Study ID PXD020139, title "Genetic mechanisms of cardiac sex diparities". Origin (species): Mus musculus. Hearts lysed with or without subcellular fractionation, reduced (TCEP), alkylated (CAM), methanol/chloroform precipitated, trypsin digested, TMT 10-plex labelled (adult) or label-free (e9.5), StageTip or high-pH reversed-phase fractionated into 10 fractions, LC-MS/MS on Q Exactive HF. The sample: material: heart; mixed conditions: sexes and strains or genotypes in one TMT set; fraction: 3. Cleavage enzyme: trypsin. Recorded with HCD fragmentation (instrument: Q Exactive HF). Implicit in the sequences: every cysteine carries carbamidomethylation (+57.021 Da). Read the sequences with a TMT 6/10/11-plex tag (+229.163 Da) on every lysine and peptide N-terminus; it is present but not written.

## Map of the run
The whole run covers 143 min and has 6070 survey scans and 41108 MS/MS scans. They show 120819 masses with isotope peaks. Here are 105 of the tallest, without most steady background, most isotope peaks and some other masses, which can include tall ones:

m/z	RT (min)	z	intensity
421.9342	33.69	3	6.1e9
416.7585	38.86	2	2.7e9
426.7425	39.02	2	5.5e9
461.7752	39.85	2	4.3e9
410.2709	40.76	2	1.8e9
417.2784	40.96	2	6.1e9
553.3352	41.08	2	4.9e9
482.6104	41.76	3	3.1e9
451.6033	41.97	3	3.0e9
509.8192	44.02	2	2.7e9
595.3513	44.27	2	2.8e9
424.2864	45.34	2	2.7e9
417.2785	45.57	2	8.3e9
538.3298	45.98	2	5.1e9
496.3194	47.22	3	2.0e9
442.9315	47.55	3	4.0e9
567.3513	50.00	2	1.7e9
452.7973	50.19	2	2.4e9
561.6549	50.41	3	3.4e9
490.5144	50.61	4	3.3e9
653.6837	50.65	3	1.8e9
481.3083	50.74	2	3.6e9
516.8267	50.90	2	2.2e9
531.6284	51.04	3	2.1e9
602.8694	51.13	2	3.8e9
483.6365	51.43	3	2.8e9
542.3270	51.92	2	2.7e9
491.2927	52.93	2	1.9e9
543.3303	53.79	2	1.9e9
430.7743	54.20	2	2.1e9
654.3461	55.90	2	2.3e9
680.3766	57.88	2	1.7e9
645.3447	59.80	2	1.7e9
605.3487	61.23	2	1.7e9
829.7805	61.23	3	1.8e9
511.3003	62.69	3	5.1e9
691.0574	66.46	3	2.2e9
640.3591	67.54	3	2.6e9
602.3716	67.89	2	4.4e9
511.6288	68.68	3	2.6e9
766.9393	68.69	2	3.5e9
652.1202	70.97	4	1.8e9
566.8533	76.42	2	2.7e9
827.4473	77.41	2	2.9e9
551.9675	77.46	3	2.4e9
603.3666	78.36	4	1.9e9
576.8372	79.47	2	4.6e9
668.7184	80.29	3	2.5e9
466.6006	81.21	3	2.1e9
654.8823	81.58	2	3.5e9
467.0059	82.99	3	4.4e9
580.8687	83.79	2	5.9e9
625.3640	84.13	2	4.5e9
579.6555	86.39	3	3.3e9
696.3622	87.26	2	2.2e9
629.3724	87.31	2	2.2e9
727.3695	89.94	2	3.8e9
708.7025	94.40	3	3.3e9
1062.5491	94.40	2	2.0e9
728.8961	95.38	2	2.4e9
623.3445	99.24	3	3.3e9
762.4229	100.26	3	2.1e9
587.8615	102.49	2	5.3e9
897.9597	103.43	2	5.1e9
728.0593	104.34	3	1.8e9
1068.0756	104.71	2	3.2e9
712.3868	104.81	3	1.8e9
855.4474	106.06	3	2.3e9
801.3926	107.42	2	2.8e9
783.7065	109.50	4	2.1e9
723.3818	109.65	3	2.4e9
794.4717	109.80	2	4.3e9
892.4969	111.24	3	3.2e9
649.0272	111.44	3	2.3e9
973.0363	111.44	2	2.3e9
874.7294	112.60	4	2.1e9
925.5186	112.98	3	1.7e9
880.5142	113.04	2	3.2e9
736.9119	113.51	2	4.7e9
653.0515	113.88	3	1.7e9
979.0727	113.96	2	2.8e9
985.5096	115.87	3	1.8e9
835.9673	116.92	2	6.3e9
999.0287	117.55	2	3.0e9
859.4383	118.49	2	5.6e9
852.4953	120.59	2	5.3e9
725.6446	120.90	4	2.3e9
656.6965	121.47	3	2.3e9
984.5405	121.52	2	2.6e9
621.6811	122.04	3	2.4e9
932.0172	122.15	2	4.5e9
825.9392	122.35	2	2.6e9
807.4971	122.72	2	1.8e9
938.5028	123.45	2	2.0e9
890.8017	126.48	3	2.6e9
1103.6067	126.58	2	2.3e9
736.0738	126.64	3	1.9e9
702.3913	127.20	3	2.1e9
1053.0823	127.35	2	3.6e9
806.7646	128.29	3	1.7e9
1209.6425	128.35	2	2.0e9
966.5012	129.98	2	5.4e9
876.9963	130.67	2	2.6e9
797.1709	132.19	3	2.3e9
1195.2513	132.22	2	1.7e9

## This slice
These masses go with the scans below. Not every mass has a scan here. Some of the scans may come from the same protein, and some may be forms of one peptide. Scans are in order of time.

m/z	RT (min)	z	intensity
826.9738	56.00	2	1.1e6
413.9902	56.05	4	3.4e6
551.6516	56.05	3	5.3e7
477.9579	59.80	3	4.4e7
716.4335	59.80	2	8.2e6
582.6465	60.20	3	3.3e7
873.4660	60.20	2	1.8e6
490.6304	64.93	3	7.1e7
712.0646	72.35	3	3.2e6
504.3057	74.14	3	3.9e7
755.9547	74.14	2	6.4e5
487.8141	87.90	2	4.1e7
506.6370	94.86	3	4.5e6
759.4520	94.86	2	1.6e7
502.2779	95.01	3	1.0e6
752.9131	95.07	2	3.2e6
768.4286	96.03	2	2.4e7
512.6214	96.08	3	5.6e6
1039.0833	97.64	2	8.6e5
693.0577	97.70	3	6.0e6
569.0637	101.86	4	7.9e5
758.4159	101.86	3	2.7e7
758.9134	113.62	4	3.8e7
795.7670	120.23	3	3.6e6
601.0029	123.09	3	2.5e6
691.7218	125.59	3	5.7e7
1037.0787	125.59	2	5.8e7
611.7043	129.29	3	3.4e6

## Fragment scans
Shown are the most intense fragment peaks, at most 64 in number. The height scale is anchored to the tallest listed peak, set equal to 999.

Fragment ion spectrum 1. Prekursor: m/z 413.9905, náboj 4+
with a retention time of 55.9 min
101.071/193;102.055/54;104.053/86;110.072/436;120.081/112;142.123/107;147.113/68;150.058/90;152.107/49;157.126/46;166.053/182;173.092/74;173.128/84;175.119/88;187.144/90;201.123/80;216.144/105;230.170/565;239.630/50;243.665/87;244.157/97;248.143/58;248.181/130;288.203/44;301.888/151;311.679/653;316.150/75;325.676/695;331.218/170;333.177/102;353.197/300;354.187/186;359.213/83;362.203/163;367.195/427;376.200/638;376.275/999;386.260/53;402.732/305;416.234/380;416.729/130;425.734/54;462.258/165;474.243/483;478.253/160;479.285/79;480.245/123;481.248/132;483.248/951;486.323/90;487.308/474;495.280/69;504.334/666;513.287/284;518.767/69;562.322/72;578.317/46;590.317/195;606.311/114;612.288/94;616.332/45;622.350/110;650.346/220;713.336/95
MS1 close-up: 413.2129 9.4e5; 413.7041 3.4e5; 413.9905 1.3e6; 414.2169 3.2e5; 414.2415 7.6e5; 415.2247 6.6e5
Explained peaks:
| m/z | ion |
|---|---|
| 101.071 | Imm-Q |
| 102.055 | Imm-E |
| 110.072 | Imm-H |
| 173.128 | int. TV-CO |
| 201.123 | int. TV |
| 230.170 | cleaved tag |
| 244.157 | y2-NH3++ |
| 316.150 | int. TVD |
| 325.676 | b4++ |
| 331.218 | a1 |
| 359.213 | b1 |
| 367.195 | b5-H2O++ |
| 376.200 | b5++ |
| 376.275 | y1 |
| 416.234 | b2 |
| 416.729 | b6-H2O++ |
| 425.734 | b6++ |
| 474.243 | b7-H2O++ |
| 483.248 | b7++ |
| 486.323 | y2-H2O |
| 487.308 | y2-NH3 |
| 495.280 | b3-H2O |
| 504.334 | y2 |
| 513.287 | b3 |
| 518.767 | b8++ |
| 562.322 | y8-NH3++ |
| 622.350 | a4 |
| 650.346 | b4 |
What it could be:
1. EGPHTVDAIQK (very high, 99%)

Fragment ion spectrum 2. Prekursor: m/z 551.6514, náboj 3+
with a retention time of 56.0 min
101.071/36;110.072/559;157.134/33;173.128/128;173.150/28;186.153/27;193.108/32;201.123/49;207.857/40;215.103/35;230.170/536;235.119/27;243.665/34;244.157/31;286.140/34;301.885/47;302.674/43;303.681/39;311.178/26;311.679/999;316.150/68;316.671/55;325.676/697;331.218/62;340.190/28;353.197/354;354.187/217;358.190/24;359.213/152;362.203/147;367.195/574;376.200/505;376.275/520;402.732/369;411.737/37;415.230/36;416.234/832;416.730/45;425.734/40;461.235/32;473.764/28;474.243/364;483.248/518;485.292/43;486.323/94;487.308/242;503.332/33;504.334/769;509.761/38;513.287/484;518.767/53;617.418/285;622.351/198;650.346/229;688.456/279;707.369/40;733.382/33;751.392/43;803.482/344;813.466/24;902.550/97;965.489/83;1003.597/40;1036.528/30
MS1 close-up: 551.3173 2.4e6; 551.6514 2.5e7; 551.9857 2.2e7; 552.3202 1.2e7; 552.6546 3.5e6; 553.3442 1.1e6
Same neutral mass as scan 1, in a different charge state and at about the same time. Recurring here: that scan's b4, b4++, b5++, b6++, b7++, b8++, y1 and y2.
Explained peaks:
| m/z | ion |
|---|---|
| 101.071 | Imm-Q |
| 110.072 | Imm-H |
| 173.128 | int. TV-CO |
| 201.123 | int. TV |
| 215.103 | int. VD |
| 230.170 | cleaved tag |
| 235.119 | int. PH |
| 244.157 | y2-NH3++ |
| 286.140 | int. VDA |
| 316.150 | int. TVD |
| 316.671 | b4-H2O++ |
| 325.676 | b4++ |
| 331.218 | a1 |
| 359.213 | b1 |
| 367.195 | b5-H2O++ |
| 376.200 | b5++ |
| 376.275 | y1 |
| 416.234 | b2 |
| 416.730 | b6-H2O++ |
| 425.734 | b6++ |
| 474.243 | b7-H2O++ |
| 483.248 | b7++ |
| 485.292 | a3 |
| 486.323 | y2-H2O |
| 487.308 | y2-NH3 |
| 504.334 | y2 |
| 509.761 | b8-H2O++ |
| 513.287 | b3 |
| 518.767 | b8++ |
| 617.418 | y3 |
| 622.351 | a4 |
| 650.346 | b4 |
| 688.456 | y4 |
| 733.382 | b5-H2O |
| 751.392 | b5 |
| 803.482 | y5 |
| 902.550 | y6 |
| 965.489 | b7 |
| 1003.597 | y7 |
| 1036.528 | b8 |
What it could be:
1. EGPHTVDAIQK (very high, 99%)

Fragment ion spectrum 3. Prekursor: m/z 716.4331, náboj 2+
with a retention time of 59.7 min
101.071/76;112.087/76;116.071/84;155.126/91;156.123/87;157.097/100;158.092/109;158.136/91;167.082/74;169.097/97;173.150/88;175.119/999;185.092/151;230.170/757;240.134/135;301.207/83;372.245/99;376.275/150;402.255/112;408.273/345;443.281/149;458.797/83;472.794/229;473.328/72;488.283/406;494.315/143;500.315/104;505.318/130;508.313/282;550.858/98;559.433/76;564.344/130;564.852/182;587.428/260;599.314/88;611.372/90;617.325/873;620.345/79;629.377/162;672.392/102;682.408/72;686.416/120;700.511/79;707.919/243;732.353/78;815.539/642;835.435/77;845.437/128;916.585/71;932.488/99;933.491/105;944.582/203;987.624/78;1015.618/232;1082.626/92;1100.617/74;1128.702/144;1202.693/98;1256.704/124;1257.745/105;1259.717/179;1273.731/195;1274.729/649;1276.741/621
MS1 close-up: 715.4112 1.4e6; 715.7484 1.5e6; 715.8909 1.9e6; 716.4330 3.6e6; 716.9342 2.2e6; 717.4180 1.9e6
Explained peaks:
| m/z | ion |
|---|---|
| 112.087 | Imm-R-NH3 |
| 158.092 | y1-NH3 |
| 175.119 | y1 |
| 230.170 | cleaved tag |
| 472.794 | b4++ |
| 488.283 | y4 |
| 508.313 | b5++ |
| 559.433 | a1 |
| 564.852 | b6++ |
| 587.428 | b1 |
| 599.314 | y5-H2O |
| 617.325 | y5 |
| 629.377 | b7++ |
| 700.511 | b2 |
| 707.919 | prec-NH3++ |
| 732.353 | y6 |
| 815.539 | b3 |
| 845.437 | y7 |
| 916.585 | a4 |
| 944.582 | b4 |
| 987.624 | a5 |
| 1015.618 | b5 |
| 1128.702 | b6 |
| 1257.745 | b7 |
What it could be:
1. KIDEALER (very high, 99%)

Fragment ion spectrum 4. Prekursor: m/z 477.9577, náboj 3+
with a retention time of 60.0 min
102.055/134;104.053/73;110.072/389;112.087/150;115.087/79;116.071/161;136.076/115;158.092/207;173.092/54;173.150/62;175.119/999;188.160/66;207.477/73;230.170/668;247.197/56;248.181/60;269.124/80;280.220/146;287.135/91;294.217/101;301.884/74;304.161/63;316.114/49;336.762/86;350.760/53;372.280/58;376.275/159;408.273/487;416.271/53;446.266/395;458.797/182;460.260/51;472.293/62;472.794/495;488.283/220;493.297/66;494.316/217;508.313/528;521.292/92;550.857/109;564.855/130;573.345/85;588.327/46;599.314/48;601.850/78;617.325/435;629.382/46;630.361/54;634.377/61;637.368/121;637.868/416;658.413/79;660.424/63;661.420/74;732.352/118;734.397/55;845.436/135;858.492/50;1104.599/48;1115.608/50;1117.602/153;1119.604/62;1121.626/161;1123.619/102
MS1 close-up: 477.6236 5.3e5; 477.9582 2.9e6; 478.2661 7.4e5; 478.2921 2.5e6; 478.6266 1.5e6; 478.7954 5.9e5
The same neutral mass as scan 3, at another charge and at about the same time. The peaks in common include that scan's b5++, b6++, b7++, y1, y4, y5, y6 and y7.
Explained peaks:
| m/z | ion |
|---|---|
| 102.055 | Imm-E |
| 112.087 | Imm-R-NH3 |
| 158.092 | y1-NH3 |
| 175.119 | y1 |
| 230.170 | cleaved tag |
| 287.135 | y2-NH3 |
| 294.217 | b1++ |
| 304.161 | y2 |
| 316.114 | int. DEA |
| 350.760 | b2++ |
| 408.273 | b3++ |
| 472.794 | b4++ |
| 488.283 | y4 |
| 508.313 | b5++ |
| 564.855 | b6++ |
| 599.314 | y5-H2O |
| 617.325 | y5 |
| 629.382 | b7++ |
| 732.352 | y6 |
| 845.436 | y7 |
What it could be:
1. KIDEALER (very high, 99%)

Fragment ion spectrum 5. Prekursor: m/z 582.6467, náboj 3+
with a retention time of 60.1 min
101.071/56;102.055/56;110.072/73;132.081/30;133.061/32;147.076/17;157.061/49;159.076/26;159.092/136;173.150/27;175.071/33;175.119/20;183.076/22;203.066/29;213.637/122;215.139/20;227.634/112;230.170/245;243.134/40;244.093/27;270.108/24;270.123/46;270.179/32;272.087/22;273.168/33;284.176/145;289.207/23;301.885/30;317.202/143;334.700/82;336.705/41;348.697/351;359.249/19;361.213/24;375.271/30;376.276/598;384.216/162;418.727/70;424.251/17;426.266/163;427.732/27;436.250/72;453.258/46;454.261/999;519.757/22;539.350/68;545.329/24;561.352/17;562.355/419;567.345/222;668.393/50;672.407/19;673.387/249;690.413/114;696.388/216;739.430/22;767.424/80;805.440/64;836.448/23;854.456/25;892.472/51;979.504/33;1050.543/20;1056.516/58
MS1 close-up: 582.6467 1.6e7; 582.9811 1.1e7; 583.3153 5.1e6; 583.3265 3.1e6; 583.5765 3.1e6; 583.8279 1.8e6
Explained peaks:
| m/z | ion |
|---|---|
| 101.071 | Imm-Q |
| 102.055 | Imm-E |
| 110.072 | Imm-H |
| 147.076 | int. SS-CO |
| 157.061 | int. SS-H2O |
| 159.076 | int. AS |
| 159.092 | Imm-W |
| 175.071 | int. SS |
| 203.066 | int. SD |
| 215.139 | int. LE-CO |
| 227.634 | b2++ |
| 230.170 | cleaved tag |
| 243.134 | int. LE |
| 244.093 | int. DQ |
| 273.168 | y2-NH3++ |
| 284.176 | b3++ |
| 289.207 | a1 |
| 317.202 | b1 |
| 348.697 | b4++ |
| 359.249 | y1-NH3 |
| 376.276 | y1 |
| 384.216 | b5++ |
| 418.727 | b6-H2O++ |
| 426.266 | a2 |
| 427.732 | b6++ |
| 436.250 | b2-H2O |
| 454.261 | b2 |
| 519.757 | b8-H2O++ |
| 539.350 | a3 |
| 545.329 | y2-NH3 |
| 562.355 | y2 |
| 567.345 | b3 |
| 668.393 | a4 |
| 672.407 | y3-H2O |
| 673.387 | y3-NH3 |
| 690.413 | y3 |
| 696.388 | b4 |
| 739.430 | a5 |
| 767.424 | b5 |
| 805.440 | y4 |
| 836.448 | b6-H2O |
| 854.456 | b6 |
| 892.472 | y5 |
| 979.504 | y6 |
| 1050.543 | y7 |
| 1056.516 | b8 |
What it could be:
1. SHLEASSDQWK (very high, 99%)

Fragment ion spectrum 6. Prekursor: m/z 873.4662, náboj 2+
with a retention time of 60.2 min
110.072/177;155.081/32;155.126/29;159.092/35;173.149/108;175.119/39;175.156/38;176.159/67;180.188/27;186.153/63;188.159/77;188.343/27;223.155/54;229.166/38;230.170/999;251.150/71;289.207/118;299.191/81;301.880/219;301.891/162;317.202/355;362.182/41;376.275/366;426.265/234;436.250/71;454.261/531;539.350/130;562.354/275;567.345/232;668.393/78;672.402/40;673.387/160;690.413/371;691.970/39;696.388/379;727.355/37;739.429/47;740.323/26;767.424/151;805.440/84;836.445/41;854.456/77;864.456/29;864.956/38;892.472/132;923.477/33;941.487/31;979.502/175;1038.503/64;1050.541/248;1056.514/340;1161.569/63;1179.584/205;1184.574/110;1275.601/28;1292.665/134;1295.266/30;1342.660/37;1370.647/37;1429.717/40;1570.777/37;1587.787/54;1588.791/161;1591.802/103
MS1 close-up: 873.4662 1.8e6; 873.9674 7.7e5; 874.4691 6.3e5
Same neutral mass as scan 5, at another charge and at about the same time. The peaks in common include scan 5's b8, y1, y2, y3, y4, y5, y6 and y7.
Explained peaks:
| m/z | ion |
|---|---|
| 110.072 | Imm-H |
| 159.092 | Imm-W |
| 223.155 | int. HL-CO |
| 230.170 | cleaved tag |
| 251.150 | int. HL |
| 289.207 | a1 |
| 317.202 | b1 |
| 376.275 | y1 |
| 426.265 | a2 |
| 436.250 | b2-H2O |
| 454.261 | b2 |
| 539.350 | a3 |
| 562.354 | y2 |
| 567.345 | b3 |
| 668.393 | a4 |
| 672.402 | y3-H2O |
| 673.387 | y3-NH3 |
| 690.413 | y3 |
| 696.388 | b4 |
| 739.429 | a5 |
| 767.424 | b5 |
| 805.440 | y4 |
| 836.445 | b6-H2O |
| 854.456 | b6 |
| 864.456 | prec-H2O++ |
| 864.956 | prec-NH3++ |
| 892.472 | y5 |
| 923.477 | b7-H2O |
| 941.487 | b7 |
| 979.502 | y6 |
| 1038.503 | b8-H2O |
| 1050.541 | y7 |
| 1056.514 | b8 |
| 1161.569 | y8-H2O |
| 1179.584 | y8 |
| 1184.574 | b9 |
| 1292.665 | y9 |
| 1342.660 | a10 |
| 1370.647 | b10 |
| 1429.717 | y10 |
What it could be:
1. SHLEASSDQWK (very high, 99%)

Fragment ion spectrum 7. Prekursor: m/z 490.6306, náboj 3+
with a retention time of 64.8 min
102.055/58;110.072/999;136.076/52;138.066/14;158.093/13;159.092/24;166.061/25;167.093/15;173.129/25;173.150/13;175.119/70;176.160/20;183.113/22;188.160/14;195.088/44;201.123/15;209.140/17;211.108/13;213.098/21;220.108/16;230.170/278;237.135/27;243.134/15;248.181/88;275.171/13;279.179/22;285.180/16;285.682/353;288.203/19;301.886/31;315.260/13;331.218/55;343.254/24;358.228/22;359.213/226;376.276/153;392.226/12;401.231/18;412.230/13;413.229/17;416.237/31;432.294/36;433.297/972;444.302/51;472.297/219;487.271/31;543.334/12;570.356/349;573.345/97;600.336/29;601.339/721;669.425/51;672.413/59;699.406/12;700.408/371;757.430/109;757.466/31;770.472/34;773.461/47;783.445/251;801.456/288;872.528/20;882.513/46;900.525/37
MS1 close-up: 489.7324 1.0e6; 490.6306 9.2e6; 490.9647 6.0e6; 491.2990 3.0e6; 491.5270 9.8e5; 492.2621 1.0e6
Explained peaks:
| m/z | ion |
|---|---|
| 102.055 | Imm-E |
| 110.072 | Imm-H |
| 167.093 | int. HG-CO |
| 173.129 | int. VT-CO |
| 183.113 | int. VT-H2O |
| 195.088 | int. HG |
| 201.123 | int. VT |
| 209.140 | int. VH-CO |
| 230.170 | cleaved tag |
| 237.135 | int. VH |
| 243.134 | int. IE |
| 285.682 | y3++ |
| 331.218 | a1 |
| 359.213 | b1 |
| 376.276 | y1 |
| 433.297 | y2 |
| 444.302 | a2 |
| 472.297 | b2 |
| 570.356 | y3 |
| 573.345 | a3 |
| 601.339 | b3 |
| 669.425 | y4 |
| 672.413 | a4 |
| 700.408 | b4 |
| 770.472 | y5 |
| 773.461 | a5 |
| 783.445 | b5-H2O |
| 801.456 | b5 |
| 872.528 | a6 |
| 882.513 | b6-H2O |
| 900.525 | b6 |
What it could be:
1. EIEVTVHGK (very high, 99%)

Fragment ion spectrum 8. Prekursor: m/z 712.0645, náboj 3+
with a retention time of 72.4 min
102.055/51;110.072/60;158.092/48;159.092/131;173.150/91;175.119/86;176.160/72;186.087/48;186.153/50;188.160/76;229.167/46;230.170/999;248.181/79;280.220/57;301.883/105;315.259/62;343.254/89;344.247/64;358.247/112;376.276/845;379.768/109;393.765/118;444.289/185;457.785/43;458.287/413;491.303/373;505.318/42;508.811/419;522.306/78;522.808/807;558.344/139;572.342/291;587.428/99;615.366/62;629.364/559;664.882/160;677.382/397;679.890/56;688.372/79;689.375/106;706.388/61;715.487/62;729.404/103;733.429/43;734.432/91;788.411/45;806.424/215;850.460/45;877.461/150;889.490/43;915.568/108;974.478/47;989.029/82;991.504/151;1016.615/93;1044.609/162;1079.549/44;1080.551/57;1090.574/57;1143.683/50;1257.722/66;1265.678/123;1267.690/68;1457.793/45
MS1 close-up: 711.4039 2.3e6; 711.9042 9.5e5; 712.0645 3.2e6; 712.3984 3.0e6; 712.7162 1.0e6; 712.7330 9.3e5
Explained peaks:
| m/z | ion |
|---|---|
| 102.055 | Imm-E |
| 158.092 | int. NA-CO |
| 159.092 | Imm-W |
| 186.087 | int. NA |
| 230.170 | cleaved tag |
| 358.247 | b2++ |
| 376.276 | y1 |
| 393.765 | b3++ |
| 458.287 | b4++ |
| 491.303 | y2 |
| 522.808 | b5++ |
| 572.342 | b6++ |
| 587.428 | b1 |
| 629.364 | b7++ |
| 664.882 | b8++ |
| 677.382 | y3 |
| 706.388 | prec-NH3+++ |
| 715.487 | b2 |
| 729.404 | b9++ |
| 788.411 | y4-H2O |
| 806.424 | y4 |
| 877.461 | y5 |
| 915.568 | b4 |
| 974.478 | y6-NH3 |
| 991.504 | y6 |
| 1016.615 | a5 |
| 1044.609 | b5 |
| 1090.574 | y7 |
| 1143.683 | b6 |
| 1257.722 | b7 |
| 1457.793 | b9 |
What it could be:
1. KQAEEVNAEWDK (very high, 99%)

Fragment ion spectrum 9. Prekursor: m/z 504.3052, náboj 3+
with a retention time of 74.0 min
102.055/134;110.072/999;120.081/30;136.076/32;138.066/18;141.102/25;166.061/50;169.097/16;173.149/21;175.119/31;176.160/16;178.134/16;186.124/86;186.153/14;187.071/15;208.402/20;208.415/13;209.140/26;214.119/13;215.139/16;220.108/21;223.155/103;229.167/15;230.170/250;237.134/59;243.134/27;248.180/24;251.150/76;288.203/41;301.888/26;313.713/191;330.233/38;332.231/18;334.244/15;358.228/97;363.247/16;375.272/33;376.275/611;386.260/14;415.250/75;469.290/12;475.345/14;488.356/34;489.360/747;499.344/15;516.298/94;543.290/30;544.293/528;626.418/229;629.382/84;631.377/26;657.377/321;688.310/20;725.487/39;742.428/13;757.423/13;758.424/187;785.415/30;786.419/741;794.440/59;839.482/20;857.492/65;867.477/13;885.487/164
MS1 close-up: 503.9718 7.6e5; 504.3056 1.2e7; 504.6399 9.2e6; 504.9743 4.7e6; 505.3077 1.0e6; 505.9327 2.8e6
Explained peaks:
| m/z | ion |
|---|---|
| 102.055 | Imm-E |
| 110.072 | Imm-H |
| 187.071 | int. GE |
| 209.140 | int. VH-CO |
| 215.139 | int. EL-CO |
| 223.155 | int. HL-CO |
| 230.170 | cleaved tag |
| 237.134 | int. VH |
| 243.134 | int. EL |
| 251.150 | int. HL |
| 313.713 | y3++ |
| 330.233 | a1 |
| 358.228 | b1 |
| 363.247 | y4++ |
| 376.275 | y1 |
| 415.250 | b2 |
| 489.360 | y2 |
| 516.298 | a3 |
| 544.293 | b3 |
| 626.418 | y3 |
| 629.382 | a4 |
| 657.377 | b4 |
| 725.487 | y4 |
| 758.424 | a5 |
| 786.419 | b5 |
| 857.492 | a6 |
| 867.477 | b6-H2O |
| 885.487 | b6 |
What it could be:
1. QGELEVHLK (very high, 99%)

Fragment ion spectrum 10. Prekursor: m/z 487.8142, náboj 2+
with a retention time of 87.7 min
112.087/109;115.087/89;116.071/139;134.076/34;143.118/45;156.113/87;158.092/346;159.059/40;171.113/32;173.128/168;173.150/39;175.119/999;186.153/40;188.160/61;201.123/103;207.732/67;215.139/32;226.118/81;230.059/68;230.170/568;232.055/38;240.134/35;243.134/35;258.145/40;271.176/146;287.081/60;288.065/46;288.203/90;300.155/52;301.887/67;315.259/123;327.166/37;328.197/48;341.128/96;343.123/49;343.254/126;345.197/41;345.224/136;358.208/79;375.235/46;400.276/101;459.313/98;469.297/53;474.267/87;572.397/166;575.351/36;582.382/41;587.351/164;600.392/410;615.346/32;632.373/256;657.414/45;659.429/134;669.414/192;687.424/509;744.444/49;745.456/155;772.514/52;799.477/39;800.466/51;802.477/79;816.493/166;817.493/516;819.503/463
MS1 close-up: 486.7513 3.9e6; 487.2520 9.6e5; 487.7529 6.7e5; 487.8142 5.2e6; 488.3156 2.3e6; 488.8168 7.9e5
Explained peaks:
| m/z | ion |
|---|---|
| 112.087 | Imm-R-NH3 |
| 158.092 | y1-NH3 |
| 173.128 | int. SL-CO |
| 175.119 | y1 |
| 201.123 | int. SL |
| 230.170 | cleaved tag |
| 240.134 | int. GSL-H2O |
| 258.145 | int. GSL |
| 271.176 | y2-NH3 |
| 288.203 | y2 |
| 315.259 | a1 |
| 343.254 | b1 |
| 358.208 | y3-NH3 |
| 375.235 | y3 |
| 400.276 | b2 |
| 459.313 | a3 |
| 469.297 | b3-H2O |
| 572.397 | a4 |
| 575.351 | y5 |
| 582.382 | b4-H2O |
| 600.392 | b4 |
| 615.346 | y6-NH3 |
| 632.373 | y6 |
| 659.429 | a5 |
| 669.414 | b5-H2O |
| 687.424 | b5 |
What it could be:
1. LGSLSLR (high, 90%)

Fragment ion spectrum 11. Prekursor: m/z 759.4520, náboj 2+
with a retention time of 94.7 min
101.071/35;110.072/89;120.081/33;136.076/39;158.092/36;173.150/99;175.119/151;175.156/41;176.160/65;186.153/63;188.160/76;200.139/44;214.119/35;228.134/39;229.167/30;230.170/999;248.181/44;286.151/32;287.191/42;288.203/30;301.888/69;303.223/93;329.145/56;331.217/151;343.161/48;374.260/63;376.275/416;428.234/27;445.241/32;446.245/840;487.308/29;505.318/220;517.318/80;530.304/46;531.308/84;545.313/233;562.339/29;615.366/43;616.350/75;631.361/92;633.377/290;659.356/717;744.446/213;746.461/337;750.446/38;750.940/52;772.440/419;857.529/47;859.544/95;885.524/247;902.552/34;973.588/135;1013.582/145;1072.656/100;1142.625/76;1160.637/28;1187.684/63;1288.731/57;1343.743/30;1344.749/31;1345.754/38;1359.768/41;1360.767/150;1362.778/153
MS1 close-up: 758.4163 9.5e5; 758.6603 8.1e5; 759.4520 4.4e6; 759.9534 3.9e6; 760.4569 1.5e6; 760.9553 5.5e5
Explained peaks:
| m/z | ion |
|---|---|
| 101.071 | Imm-Q |
| 200.139 | int. NI-CO |
| 214.119 | int. VN |
| 228.134 | int. NI |
| 230.170 | cleaved tag |
| 303.223 | a1 |
| 329.145 | int. DVN |
| 331.217 | b1 |
| 376.275 | y1 |
| 428.234 | b2-H2O |
| 446.245 | b2 |
| 487.308 | y2-H2O |
| 505.318 | y2 |
| 517.318 | a3 |
| 545.313 | b3 |
| 615.366 | y3-H2O |
| 616.350 | y3-NH3 |
| 631.361 | a4 |
| 633.377 | y3 |
| 659.356 | b4 |
| 744.446 | a5 |
| 746.461 | y4 |
| 750.446 | prec-H2O++ |
| 750.940 | prec-NH3++ |
| 772.440 | b5 |
| 857.529 | a6 |
| 859.544 | y5 |
| 885.524 | b6 |
| 973.588 | y6 |
| 1013.582 | b7 |
| 1072.656 | y7 |
| 1142.625 | b8 |
| 1187.684 | y8 |
What it could be:
1. TDVNILQEK (very high, 99%)

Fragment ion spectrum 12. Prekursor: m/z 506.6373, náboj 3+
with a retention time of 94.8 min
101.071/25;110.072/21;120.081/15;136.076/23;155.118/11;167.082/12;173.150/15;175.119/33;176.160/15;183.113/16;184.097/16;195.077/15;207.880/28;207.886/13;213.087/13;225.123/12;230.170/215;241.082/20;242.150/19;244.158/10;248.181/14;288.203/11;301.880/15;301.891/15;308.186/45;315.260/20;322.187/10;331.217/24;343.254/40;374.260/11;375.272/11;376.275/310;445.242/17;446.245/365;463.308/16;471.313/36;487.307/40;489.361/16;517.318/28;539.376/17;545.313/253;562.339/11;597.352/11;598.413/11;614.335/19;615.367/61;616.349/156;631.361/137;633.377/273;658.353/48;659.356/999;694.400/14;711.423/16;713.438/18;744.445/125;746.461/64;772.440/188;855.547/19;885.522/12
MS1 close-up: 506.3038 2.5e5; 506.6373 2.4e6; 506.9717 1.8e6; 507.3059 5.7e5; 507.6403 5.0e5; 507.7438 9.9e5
The same neutral mass as scan 11, in a different charge state and at about the same time. The peaks in common include scan 11's b2, b3, b4, b5, b6, y1, y3 and y4.
Explained peaks:
| m/z | ion |
|---|---|
| 101.071 | Imm-Q |
| 230.170 | cleaved tag |
| 242.150 | int. LQ |
| 244.158 | y2-H2O++ |
| 308.186 | y3-H2O++ |
| 331.217 | b1 |
| 376.275 | y1 |
| 446.245 | b2 |
| 487.307 | y2-H2O |
| 517.318 | a3 |
| 545.313 | b3 |
| 615.367 | y3-H2O |
| 616.349 | y3-NH3 |
| 631.361 | a4 |
| 633.377 | y3 |
| 659.356 | b4 |
| 744.445 | a5 |
| 746.461 | y4 |
| 772.440 | b5 |
| 885.522 | b6 |
What it could be:
1. TDVNILQEK (very high, 99%)

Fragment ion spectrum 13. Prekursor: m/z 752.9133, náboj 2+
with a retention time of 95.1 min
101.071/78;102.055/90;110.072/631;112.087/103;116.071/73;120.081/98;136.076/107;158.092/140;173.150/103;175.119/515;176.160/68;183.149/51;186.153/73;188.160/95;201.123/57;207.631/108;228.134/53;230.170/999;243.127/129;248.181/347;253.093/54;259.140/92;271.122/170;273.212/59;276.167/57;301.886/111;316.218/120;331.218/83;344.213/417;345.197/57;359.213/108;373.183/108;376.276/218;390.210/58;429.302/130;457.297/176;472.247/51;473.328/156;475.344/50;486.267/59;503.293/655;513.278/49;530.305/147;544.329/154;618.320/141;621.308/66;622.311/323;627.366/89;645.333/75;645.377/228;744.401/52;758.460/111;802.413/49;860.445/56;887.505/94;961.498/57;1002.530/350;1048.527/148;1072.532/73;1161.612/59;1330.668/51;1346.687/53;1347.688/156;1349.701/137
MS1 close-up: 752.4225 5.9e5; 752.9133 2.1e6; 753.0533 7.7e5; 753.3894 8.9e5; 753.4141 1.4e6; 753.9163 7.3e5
Explained peaks:
| m/z | ion |
|---|---|
| 102.055 | Imm-E |
| 112.087 | Imm-R-NH3 |
| 158.092 | y1-NH3 |
| 175.119 | y1 |
| 201.123 | int. LS |
| 228.134 | int. LN |
| 230.170 | cleaved tag |
| 259.140 | y2-NH3 |
| 276.167 | y2 |
| 316.218 | a1 |
| 344.213 | b1 |
| 373.183 | y3-NH3 |
| 390.210 | y3 |
| 429.302 | a2 |
| 457.297 | b2 |
| 472.247 | y8-H2O++ |
| 486.267 | y4-NH3 |
| 503.293 | y4 |
| 544.329 | b3 |
| 618.320 | y5 |
| 627.366 | b4-H2O |
| 645.377 | b4 |
| 744.401 | prec-NH3++ |
| 758.460 | b5 |
| 860.445 | y7 |
| 887.505 | b6 |
| 961.498 | y8 |
| 1002.530 | b7 |
| 1048.527 | y9 |
| 1161.612 | y10 |
What it could be:
1. NLSTLEDLNTR (very high, 99%)

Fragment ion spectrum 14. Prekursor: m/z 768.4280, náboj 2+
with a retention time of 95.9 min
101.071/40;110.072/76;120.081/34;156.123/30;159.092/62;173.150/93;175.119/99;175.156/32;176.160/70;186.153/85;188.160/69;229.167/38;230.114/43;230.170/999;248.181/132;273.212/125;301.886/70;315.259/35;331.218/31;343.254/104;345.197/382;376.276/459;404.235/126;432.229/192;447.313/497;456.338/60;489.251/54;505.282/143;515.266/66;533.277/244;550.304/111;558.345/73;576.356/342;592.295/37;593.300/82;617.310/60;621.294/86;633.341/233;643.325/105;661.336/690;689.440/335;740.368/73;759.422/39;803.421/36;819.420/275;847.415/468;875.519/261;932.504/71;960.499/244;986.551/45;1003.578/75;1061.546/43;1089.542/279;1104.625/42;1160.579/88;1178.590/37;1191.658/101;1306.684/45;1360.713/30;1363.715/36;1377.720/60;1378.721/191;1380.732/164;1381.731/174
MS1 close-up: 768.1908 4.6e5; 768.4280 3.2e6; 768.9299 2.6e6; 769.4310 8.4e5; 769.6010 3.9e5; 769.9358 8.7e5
Explained peaks:
| m/z | ion |
|---|---|
| 101.071 | Imm-Q |
| 159.092 | Imm-W |
| 230.114 | int. TQ |
| 230.170 | cleaved tag |
| 345.197 | b1 |
| 376.276 | y1 |
| 404.235 | a2 |
| 432.229 | b2 |
| 447.313 | y2 |
| 505.282 | a3 |
| 515.266 | b3-H2O |
| 533.277 | b3 |
| 558.345 | y3-H2O |
| 576.356 | y3 |
| 633.341 | a4 |
| 643.325 | b4-H2O |
| 661.336 | b4 |
| 689.440 | y4 |
| 759.422 | prec-H2O++ |
| 819.420 | a5 |
| 847.415 | b5 |
| 875.519 | y5 |
| 932.504 | a6 |
| 960.499 | b6 |
| 986.551 | y6-NH3 |
| 1003.578 | y6 |
| 1061.546 | a7 |
| 1089.542 | b7 |
| 1104.625 | y7 |
| 1160.579 | b8 |
| 1191.658 | y8 |
What it could be:
1. DSTQWLEAK (very high, 99%)

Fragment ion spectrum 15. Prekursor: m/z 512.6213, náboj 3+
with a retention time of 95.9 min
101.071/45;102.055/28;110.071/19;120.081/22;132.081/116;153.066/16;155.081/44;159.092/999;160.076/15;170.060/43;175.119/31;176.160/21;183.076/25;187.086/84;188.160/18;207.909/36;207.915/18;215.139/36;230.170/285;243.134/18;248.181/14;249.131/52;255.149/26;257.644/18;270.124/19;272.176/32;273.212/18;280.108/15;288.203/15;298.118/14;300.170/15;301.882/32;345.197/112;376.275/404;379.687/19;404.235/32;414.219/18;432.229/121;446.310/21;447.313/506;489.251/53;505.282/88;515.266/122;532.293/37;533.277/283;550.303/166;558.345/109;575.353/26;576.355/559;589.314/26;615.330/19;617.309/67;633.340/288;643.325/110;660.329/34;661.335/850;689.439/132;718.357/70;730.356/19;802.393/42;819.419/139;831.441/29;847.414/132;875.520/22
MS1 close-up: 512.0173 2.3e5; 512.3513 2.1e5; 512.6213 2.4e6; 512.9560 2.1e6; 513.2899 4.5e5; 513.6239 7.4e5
The same neutral mass as scan 14, at another charge and at about the same time. Recurring here: that scan's b3, b4, b5, y1, y2, y3, y4 and y5.
Explained peaks:
| m/z | ion |
|---|---|
| 101.071 | Imm-Q |
| 102.055 | Imm-E |
| 159.092 | Imm-W |
| 215.139 | int. LE-CO |
| 230.170 | cleaved tag |
| 243.134 | int. LE |
| 272.176 | int. WL-CO |
| 300.170 | int. WL |
| 345.197 | b1 |
| 376.275 | y1 |
| 404.235 | a2 |
| 414.219 | b2-H2O |
| 432.229 | b2 |
| 447.313 | y2 |
| 505.282 | a3 |
| 515.266 | b3-H2O |
| 533.277 | b3 |
| 558.345 | y3-H2O |
| 576.355 | y3 |
| 633.340 | a4 |
| 643.325 | b4-H2O |
| 661.335 | b4 |
| 689.439 | y4 |
| 819.419 | a5 |
| 847.414 | b5 |
| 875.520 | y5 |
What it could be:
1. DSTQWLEAK (very high, 99%)

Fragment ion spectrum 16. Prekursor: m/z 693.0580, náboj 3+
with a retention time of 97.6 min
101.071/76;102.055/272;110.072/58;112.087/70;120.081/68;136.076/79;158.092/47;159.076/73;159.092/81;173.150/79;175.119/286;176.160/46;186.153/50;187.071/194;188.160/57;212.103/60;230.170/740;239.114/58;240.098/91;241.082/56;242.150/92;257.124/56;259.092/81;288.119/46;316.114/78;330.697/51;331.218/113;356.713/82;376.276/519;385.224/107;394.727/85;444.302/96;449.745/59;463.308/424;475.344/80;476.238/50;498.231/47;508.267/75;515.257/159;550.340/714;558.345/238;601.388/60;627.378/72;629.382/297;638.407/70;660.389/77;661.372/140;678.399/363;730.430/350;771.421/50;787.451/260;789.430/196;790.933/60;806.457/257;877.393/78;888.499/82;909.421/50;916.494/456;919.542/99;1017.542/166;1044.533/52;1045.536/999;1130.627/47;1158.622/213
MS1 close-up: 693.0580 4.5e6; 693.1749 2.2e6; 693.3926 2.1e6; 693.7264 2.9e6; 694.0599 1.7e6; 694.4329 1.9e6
Explained peaks:
| m/z | ion |
|---|---|
| 101.071 | Imm-Q |
| 102.055 | Imm-E |
| 159.076 | int. TG |
| 187.071 | int. GE |
| 230.170 | cleaved tag |
| 241.082 | int. EE-H2O |
| 242.150 | int. IQ |
| 257.124 | int. QQ |
| 259.092 | int. EE |
| 288.119 | int. TGE |
| 316.114 | int. GEE |
| 330.697 | y4-H2O++ |
| 331.218 | b1 |
| 376.276 | y1 |
| 394.727 | y5-H2O++ |
| 444.302 | b2 |
| 463.308 | y2 |
| 550.340 | y3 |
| 558.345 | b3 |
| 601.388 | a4 |
| 629.382 | b4 |
| 660.389 | y4-H2O |
| 661.372 | y4-NH3 |
| 678.399 | y4 |
| 730.430 | b5 |
| 787.451 | b6 |
| 789.430 | y5-NH3 |
| 806.457 | y5 |
| 888.499 | a7 |
| 916.494 | b7 |
| 919.542 | y6 |
| 1017.542 | a8 |
| 1045.536 | b8 |
| 1130.627 | a9 |
| 1158.622 | b9 |
What it could be:
1. TLNATGEEIIQQSSK (very high, 99%)

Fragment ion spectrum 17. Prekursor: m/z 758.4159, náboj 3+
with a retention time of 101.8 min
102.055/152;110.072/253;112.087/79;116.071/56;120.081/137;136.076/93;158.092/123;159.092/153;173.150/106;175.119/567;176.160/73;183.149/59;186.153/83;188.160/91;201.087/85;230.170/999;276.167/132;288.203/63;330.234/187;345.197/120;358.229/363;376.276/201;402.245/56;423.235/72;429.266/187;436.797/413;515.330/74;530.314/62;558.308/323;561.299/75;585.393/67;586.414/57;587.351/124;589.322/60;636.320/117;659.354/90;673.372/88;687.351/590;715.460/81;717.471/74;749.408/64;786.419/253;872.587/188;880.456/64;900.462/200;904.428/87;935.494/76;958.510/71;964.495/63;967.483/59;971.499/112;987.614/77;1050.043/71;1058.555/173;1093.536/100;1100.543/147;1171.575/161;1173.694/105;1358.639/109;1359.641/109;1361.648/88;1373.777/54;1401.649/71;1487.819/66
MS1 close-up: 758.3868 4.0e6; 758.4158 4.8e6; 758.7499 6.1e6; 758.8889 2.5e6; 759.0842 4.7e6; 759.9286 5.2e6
Explained peaks:
| m/z | ion |
|---|---|
| 102.055 | Imm-E |
| 112.087 | Imm-R-NH3 |
| 158.092 | y1-NH3 |
| 159.092 | Imm-W |
| 175.119 | y1 |
| 201.087 | int. AE |
| 230.170 | cleaved tag |
| 288.203 | y2 |
| 330.234 | a1 |
| 358.229 | b1 |
| 402.245 | y3 |
| 429.266 | b2 |
| 436.797 | y5++ |
| 515.330 | y4 |
| 530.314 | a3 |
| 558.308 | b3 |
| 585.393 | int. KLN |
| 587.351 | y7++ |
| 659.354 | a4 |
| 687.351 | b4 |
| 786.419 | b5 |
| 872.587 | y5 |
| 900.462 | b6 |
| 958.510 | y14++ |
| 971.499 | b7 |
| 987.614 | y6 |
| 1100.543 | b8 |
| 1173.694 | y7 |
| 1373.777 | y9 |
| 1401.649 | b10 |
| 1487.819 | y10 |
What it could be:
1. QAEEVNAEWDKLNLR (very high, 99%)

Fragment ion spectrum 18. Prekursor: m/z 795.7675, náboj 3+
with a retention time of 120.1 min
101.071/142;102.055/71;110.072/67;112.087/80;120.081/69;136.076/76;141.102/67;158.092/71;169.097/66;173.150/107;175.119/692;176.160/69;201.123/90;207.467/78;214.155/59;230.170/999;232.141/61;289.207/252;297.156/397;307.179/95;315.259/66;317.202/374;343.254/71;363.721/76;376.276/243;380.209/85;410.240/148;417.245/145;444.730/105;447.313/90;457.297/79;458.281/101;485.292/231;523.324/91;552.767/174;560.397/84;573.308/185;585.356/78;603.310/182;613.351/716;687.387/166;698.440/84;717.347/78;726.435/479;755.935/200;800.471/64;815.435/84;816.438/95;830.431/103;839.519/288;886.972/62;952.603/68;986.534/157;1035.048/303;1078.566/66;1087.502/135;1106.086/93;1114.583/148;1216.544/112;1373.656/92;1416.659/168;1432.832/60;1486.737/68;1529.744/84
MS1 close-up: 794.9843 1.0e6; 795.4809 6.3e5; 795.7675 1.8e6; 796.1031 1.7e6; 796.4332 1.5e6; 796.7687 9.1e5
Explained peaks:
| m/z | ion |
|---|---|
| 101.071 | Imm-Q |
| 102.055 | Imm-E |
| 112.087 | Imm-R-NH3 |
| 141.102 | int. PA-CO |
| 158.092 | y1-NH3 |
| 169.097 | int. PA |
| 175.119 | y1 |
| 201.123 | int. IS |
| 230.170 | cleaved tag |
| 289.207 | a1 |
| 297.156 | int. PAQ |
| 317.202 | b1 |
| 380.209 | y6++ |
| 410.240 | int. PAQI |
| 417.245 | y3 |
| 444.730 | y7++ |
| 457.297 | a3 |
| 485.292 | b3 |
| 523.324 | int. PAQIL |
| 552.767 | y9++ |
| 585.356 | a4 |
| 603.310 | y5 |
| 613.351 | b4 |
| 698.440 | a5 |
| 717.347 | y12++ |
| 726.435 | b5 |
| 830.431 | y14++ |
| 839.519 | b6 |
| 886.972 | y15++ |
| 952.603 | b7 |
| 1035.048 | y18++ |
| 1087.502 | y9-NH3 |
| 1106.086 | b18++ |
| 1216.544 | y10-NH3 |
| 1416.659 | y12-NH3 |
| 1529.744 | y13-NH3 |
What it could be:
1. SPAQILISLESEERGELER (very high, 99%)

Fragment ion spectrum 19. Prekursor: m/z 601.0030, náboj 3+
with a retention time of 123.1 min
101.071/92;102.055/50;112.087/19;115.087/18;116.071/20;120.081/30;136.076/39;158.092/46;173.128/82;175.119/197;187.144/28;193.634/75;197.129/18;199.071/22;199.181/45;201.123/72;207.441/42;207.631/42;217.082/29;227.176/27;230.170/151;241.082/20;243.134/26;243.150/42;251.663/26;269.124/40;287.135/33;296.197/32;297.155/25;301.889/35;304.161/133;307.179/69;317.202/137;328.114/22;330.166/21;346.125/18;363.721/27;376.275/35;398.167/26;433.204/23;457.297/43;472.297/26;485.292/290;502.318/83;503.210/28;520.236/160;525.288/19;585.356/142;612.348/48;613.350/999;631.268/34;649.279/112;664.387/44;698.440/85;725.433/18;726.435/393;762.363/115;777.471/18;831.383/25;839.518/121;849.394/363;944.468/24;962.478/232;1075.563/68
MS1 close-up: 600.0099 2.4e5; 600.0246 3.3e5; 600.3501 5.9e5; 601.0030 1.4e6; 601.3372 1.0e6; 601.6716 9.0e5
Compared with scan 18, the neutral mass is about 584.29 Da lighter. Recurring here: that scan's b1, b3, b4, b5, b6 and y1.
Explained peaks:
| m/z | ion |
|---|---|
| 101.071 | Imm-Q |
| 102.055 | Imm-E |
| 112.087 | Imm-R-NH3 |
| 158.092 | y1-NH3 |
| 173.128 | int. IS-CO |
| 175.119 | y1 |
| 199.071 | int. ES-H2O |
| 199.181 | int. IL-CO |
| 201.123 | int. IS |
| 217.082 | int. ES |
| 227.176 | int. IL |
| 230.170 | cleaved tag |
| 243.134 | int. LE |
| 287.135 | y2-NH3 |
| 297.155 | int. PAQ |
| 304.161 | y2 |
| 317.202 | b1 |
| 328.114 | int. ESE-H2O |
| 330.166 | int. SLE |
| 346.125 | int. ESE |
| 433.204 | y3 |
| 457.297 | a3 |
| 485.292 | b3 |
| 503.210 | y4-NH3 |
| 520.236 | y4 |
| 585.356 | a4 |
| 613.350 | b4 |
| 631.268 | y5-H2O |
| 649.279 | y5 |
| 698.440 | a5 |
| 726.435 | b5 |
| 762.363 | y6 |
| 831.383 | y7-H2O |
| 839.518 | b6 |
| 849.394 | y7 |
| 944.468 | y8-H2O |
| 962.478 | y8 |
| 1075.563 | y9 |
What it could be:
1. SPAQILISLESEER (very high, 99%)

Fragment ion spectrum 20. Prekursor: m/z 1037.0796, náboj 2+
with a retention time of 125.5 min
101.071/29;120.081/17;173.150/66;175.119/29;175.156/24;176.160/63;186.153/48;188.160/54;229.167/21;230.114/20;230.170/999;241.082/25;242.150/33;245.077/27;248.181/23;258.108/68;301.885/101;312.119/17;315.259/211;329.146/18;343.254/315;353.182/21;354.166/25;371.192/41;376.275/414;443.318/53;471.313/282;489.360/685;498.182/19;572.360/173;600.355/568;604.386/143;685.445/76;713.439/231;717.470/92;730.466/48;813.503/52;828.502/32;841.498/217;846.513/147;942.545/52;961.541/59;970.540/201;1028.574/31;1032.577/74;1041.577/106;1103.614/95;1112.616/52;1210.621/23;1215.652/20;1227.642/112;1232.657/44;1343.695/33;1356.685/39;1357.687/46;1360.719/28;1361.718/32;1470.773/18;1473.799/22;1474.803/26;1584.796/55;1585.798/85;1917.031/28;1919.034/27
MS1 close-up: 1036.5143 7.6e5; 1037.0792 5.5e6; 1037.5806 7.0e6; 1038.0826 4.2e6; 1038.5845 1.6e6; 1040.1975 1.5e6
Explained peaks:
| m/z | ion |
|---|---|
| 101.071 | Imm-Q |
| 230.114 | int. QE-CO |
| 230.170 | cleaved tag |
| 242.150 | int. LQ |
| 245.077 | int. DE |
| 258.108 | int. QE |
| 315.259 | a1 |
| 329.146 | int. QEA |
| 343.254 | b1 |
| 353.182 | int. QEL-H2O |
| 371.192 | int. QEL |
| 376.275 | y1 |
| 443.318 | a2 |
| 471.313 | b2 |
| 489.360 | y2 |
| 572.360 | a3 |
| 600.355 | b3 |
| 604.386 | y3 |
| 685.445 | a4 |
| 713.439 | b4 |
| 717.470 | y4 |
| 813.503 | a5 |
| 828.502 | y5-H2O |
| 841.498 | b5 |
| 846.513 | y5 |
| 942.545 | a6 |
| 961.541 | y6 |
| 970.540 | b6 |
| 1032.577 | y7 |
| 1041.577 | b7 |
| 1103.614 | y8 |
| 1112.616 | b8 |
| 1210.621 | b9-NH3 |
| 1227.642 | b9 |
| 1232.657 | y9 |
| 1343.695 | y10-NH3 |
| 1356.685 | b10 |
| 1357.687 | b10 isotope |
| 1360.719 | y10 |
| 1361.718 | y10 isotope |
| 1473.799 | y11 |
| 1474.803 | y11 isotope |
| 1584.796 | b12 |
| 1585.798 | b12 isotope |
What it could be:
1. LQELQEAADELDLK (very high, 99%)

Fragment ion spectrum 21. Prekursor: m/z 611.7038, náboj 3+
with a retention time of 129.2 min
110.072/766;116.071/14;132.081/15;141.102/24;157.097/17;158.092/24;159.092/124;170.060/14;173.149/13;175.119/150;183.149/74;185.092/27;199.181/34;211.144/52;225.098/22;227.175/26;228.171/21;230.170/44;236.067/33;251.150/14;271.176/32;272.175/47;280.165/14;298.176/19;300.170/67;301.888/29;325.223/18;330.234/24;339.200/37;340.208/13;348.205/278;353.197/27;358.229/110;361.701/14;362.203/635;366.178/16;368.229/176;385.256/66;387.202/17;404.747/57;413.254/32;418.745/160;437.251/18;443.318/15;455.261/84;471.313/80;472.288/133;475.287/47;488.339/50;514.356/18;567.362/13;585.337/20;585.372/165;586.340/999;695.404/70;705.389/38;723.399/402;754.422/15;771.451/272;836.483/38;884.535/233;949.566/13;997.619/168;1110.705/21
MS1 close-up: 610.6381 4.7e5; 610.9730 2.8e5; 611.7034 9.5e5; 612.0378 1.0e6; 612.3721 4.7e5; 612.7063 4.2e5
Explained peaks:
| m/z | ion |
|---|---|
| 110.072 | Imm-H |
| 157.097 | int. SP-CO |
| 158.092 | y1-NH3 |
| 159.092 | Imm-W |
| 175.119 | y1 |
| 183.149 | int. PI-CO |
| 185.092 | int. SP |
| 199.181 | int. LL-CO |
| 211.144 | int. PI |
| 227.175 | int. LL |
| 230.170 | cleaved tag |
| 251.150 | int. HL |
| 271.176 | y2-NH3 |
| 272.175 | int. LW-CO |
| 280.165 | int. LSP-H2O |
| 298.176 | int. LSP |
| 300.170 | int. LW |
| 330.234 | a1 |
| 353.197 | b4-H2O++ |
| 358.229 | b1 |
| 362.203 | b4++ |
| 366.178 | int. LDH |
| 368.229 | y3-NH3 |
| 385.256 | y3 |
| 387.202 | int. WLS |
| 413.254 | int. LLW |
| 418.745 | b5++ |
| 443.318 | a2 |
| 455.261 | y4-NH3 |
| 471.313 | b2 |
| 472.288 | y4 |
| 475.287 | b6++ |
| 567.362 | y5-H2O |
| 585.372 | y5 |
| 586.340 | b3 |
| 695.404 | a4 |
| 705.389 | b4-H2O |
| 723.399 | b4 |
| 754.422 | y6-NH3 |
| 771.451 | y6 |
| 836.483 | b5 |
| 884.535 | y7 |
| 949.566 | b6 |
| 997.619 | y8 |
| 1110.705 | y9 |
What it could be:
1. QLDHLLLWLSPIR (very high, 99%)

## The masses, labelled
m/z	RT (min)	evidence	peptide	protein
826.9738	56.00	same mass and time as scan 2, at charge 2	EGPHTVDAIQK	Dmd
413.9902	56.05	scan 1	EGPHTVDAIQK	Dmd
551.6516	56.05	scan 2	EGPHTVDAIQK	Dmd
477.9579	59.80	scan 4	KIDEALER	Dmd
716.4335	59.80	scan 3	KIDEALER	Dmd
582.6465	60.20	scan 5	SHLEASSDQWK	Dmd
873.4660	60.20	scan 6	SHLEASSDQWK	Dmd
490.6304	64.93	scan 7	EIEVTVHGK	Dmd
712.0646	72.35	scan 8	KQAEEVNAEWDK	Dmd
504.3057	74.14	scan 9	QGELEVHLK	Dmd
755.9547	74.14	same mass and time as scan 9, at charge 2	QGELEVHLK	Dmd
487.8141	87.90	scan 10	LGSLSLR	Dmd (or a close relative)
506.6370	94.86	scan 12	TDVNILQEK	Dmd
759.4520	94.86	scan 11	TDVNILQEK	Dmd
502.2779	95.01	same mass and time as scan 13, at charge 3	NLSTLEDLNTR	Dmd
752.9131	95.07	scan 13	NLSTLEDLNTR	Dmd
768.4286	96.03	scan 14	DSTQWLEAK	Dmd
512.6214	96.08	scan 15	DSTQWLEAK	Dmd
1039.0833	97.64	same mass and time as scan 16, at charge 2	TLNATGEEIIQQSSK	Dmd
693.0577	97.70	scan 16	TLNATGEEIIQQSSK	Dmd
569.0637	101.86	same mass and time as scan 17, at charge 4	QAEEVNAEWDKLNLR	Dmd
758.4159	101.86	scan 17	QAEEVNAEWDKLNLR	Dmd
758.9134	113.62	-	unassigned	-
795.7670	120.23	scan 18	SPAQILISLESEERGELER	Dmd
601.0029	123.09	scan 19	SPAQILISLESEER	Dmd
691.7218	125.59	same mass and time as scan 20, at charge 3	LQELQEAADELDLK	Dmd
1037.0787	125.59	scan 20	LQELQEAADELDLK	Dmd
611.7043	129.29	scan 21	QLDHLLLWLSPIR	Dmd

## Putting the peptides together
- Scans 1, 2, 3, 4, 5, 6, 7, 8, 9, 10, 11, 12, 13, 14, 15, 16, 17, 18, 19, 20 and 21: 16 peptides of Dystrophin (Dmd, P11531). These scans cover residues 2163-2193, 2313-2321, 2329-2341, 2360-2368, 2574-2582, 2601-2611, 2791-2801, 2899-2914, 2921-2942, 3006-3016 and 3483-3501 of its 3678 residues. 1 of the peptides could also come from a close relative.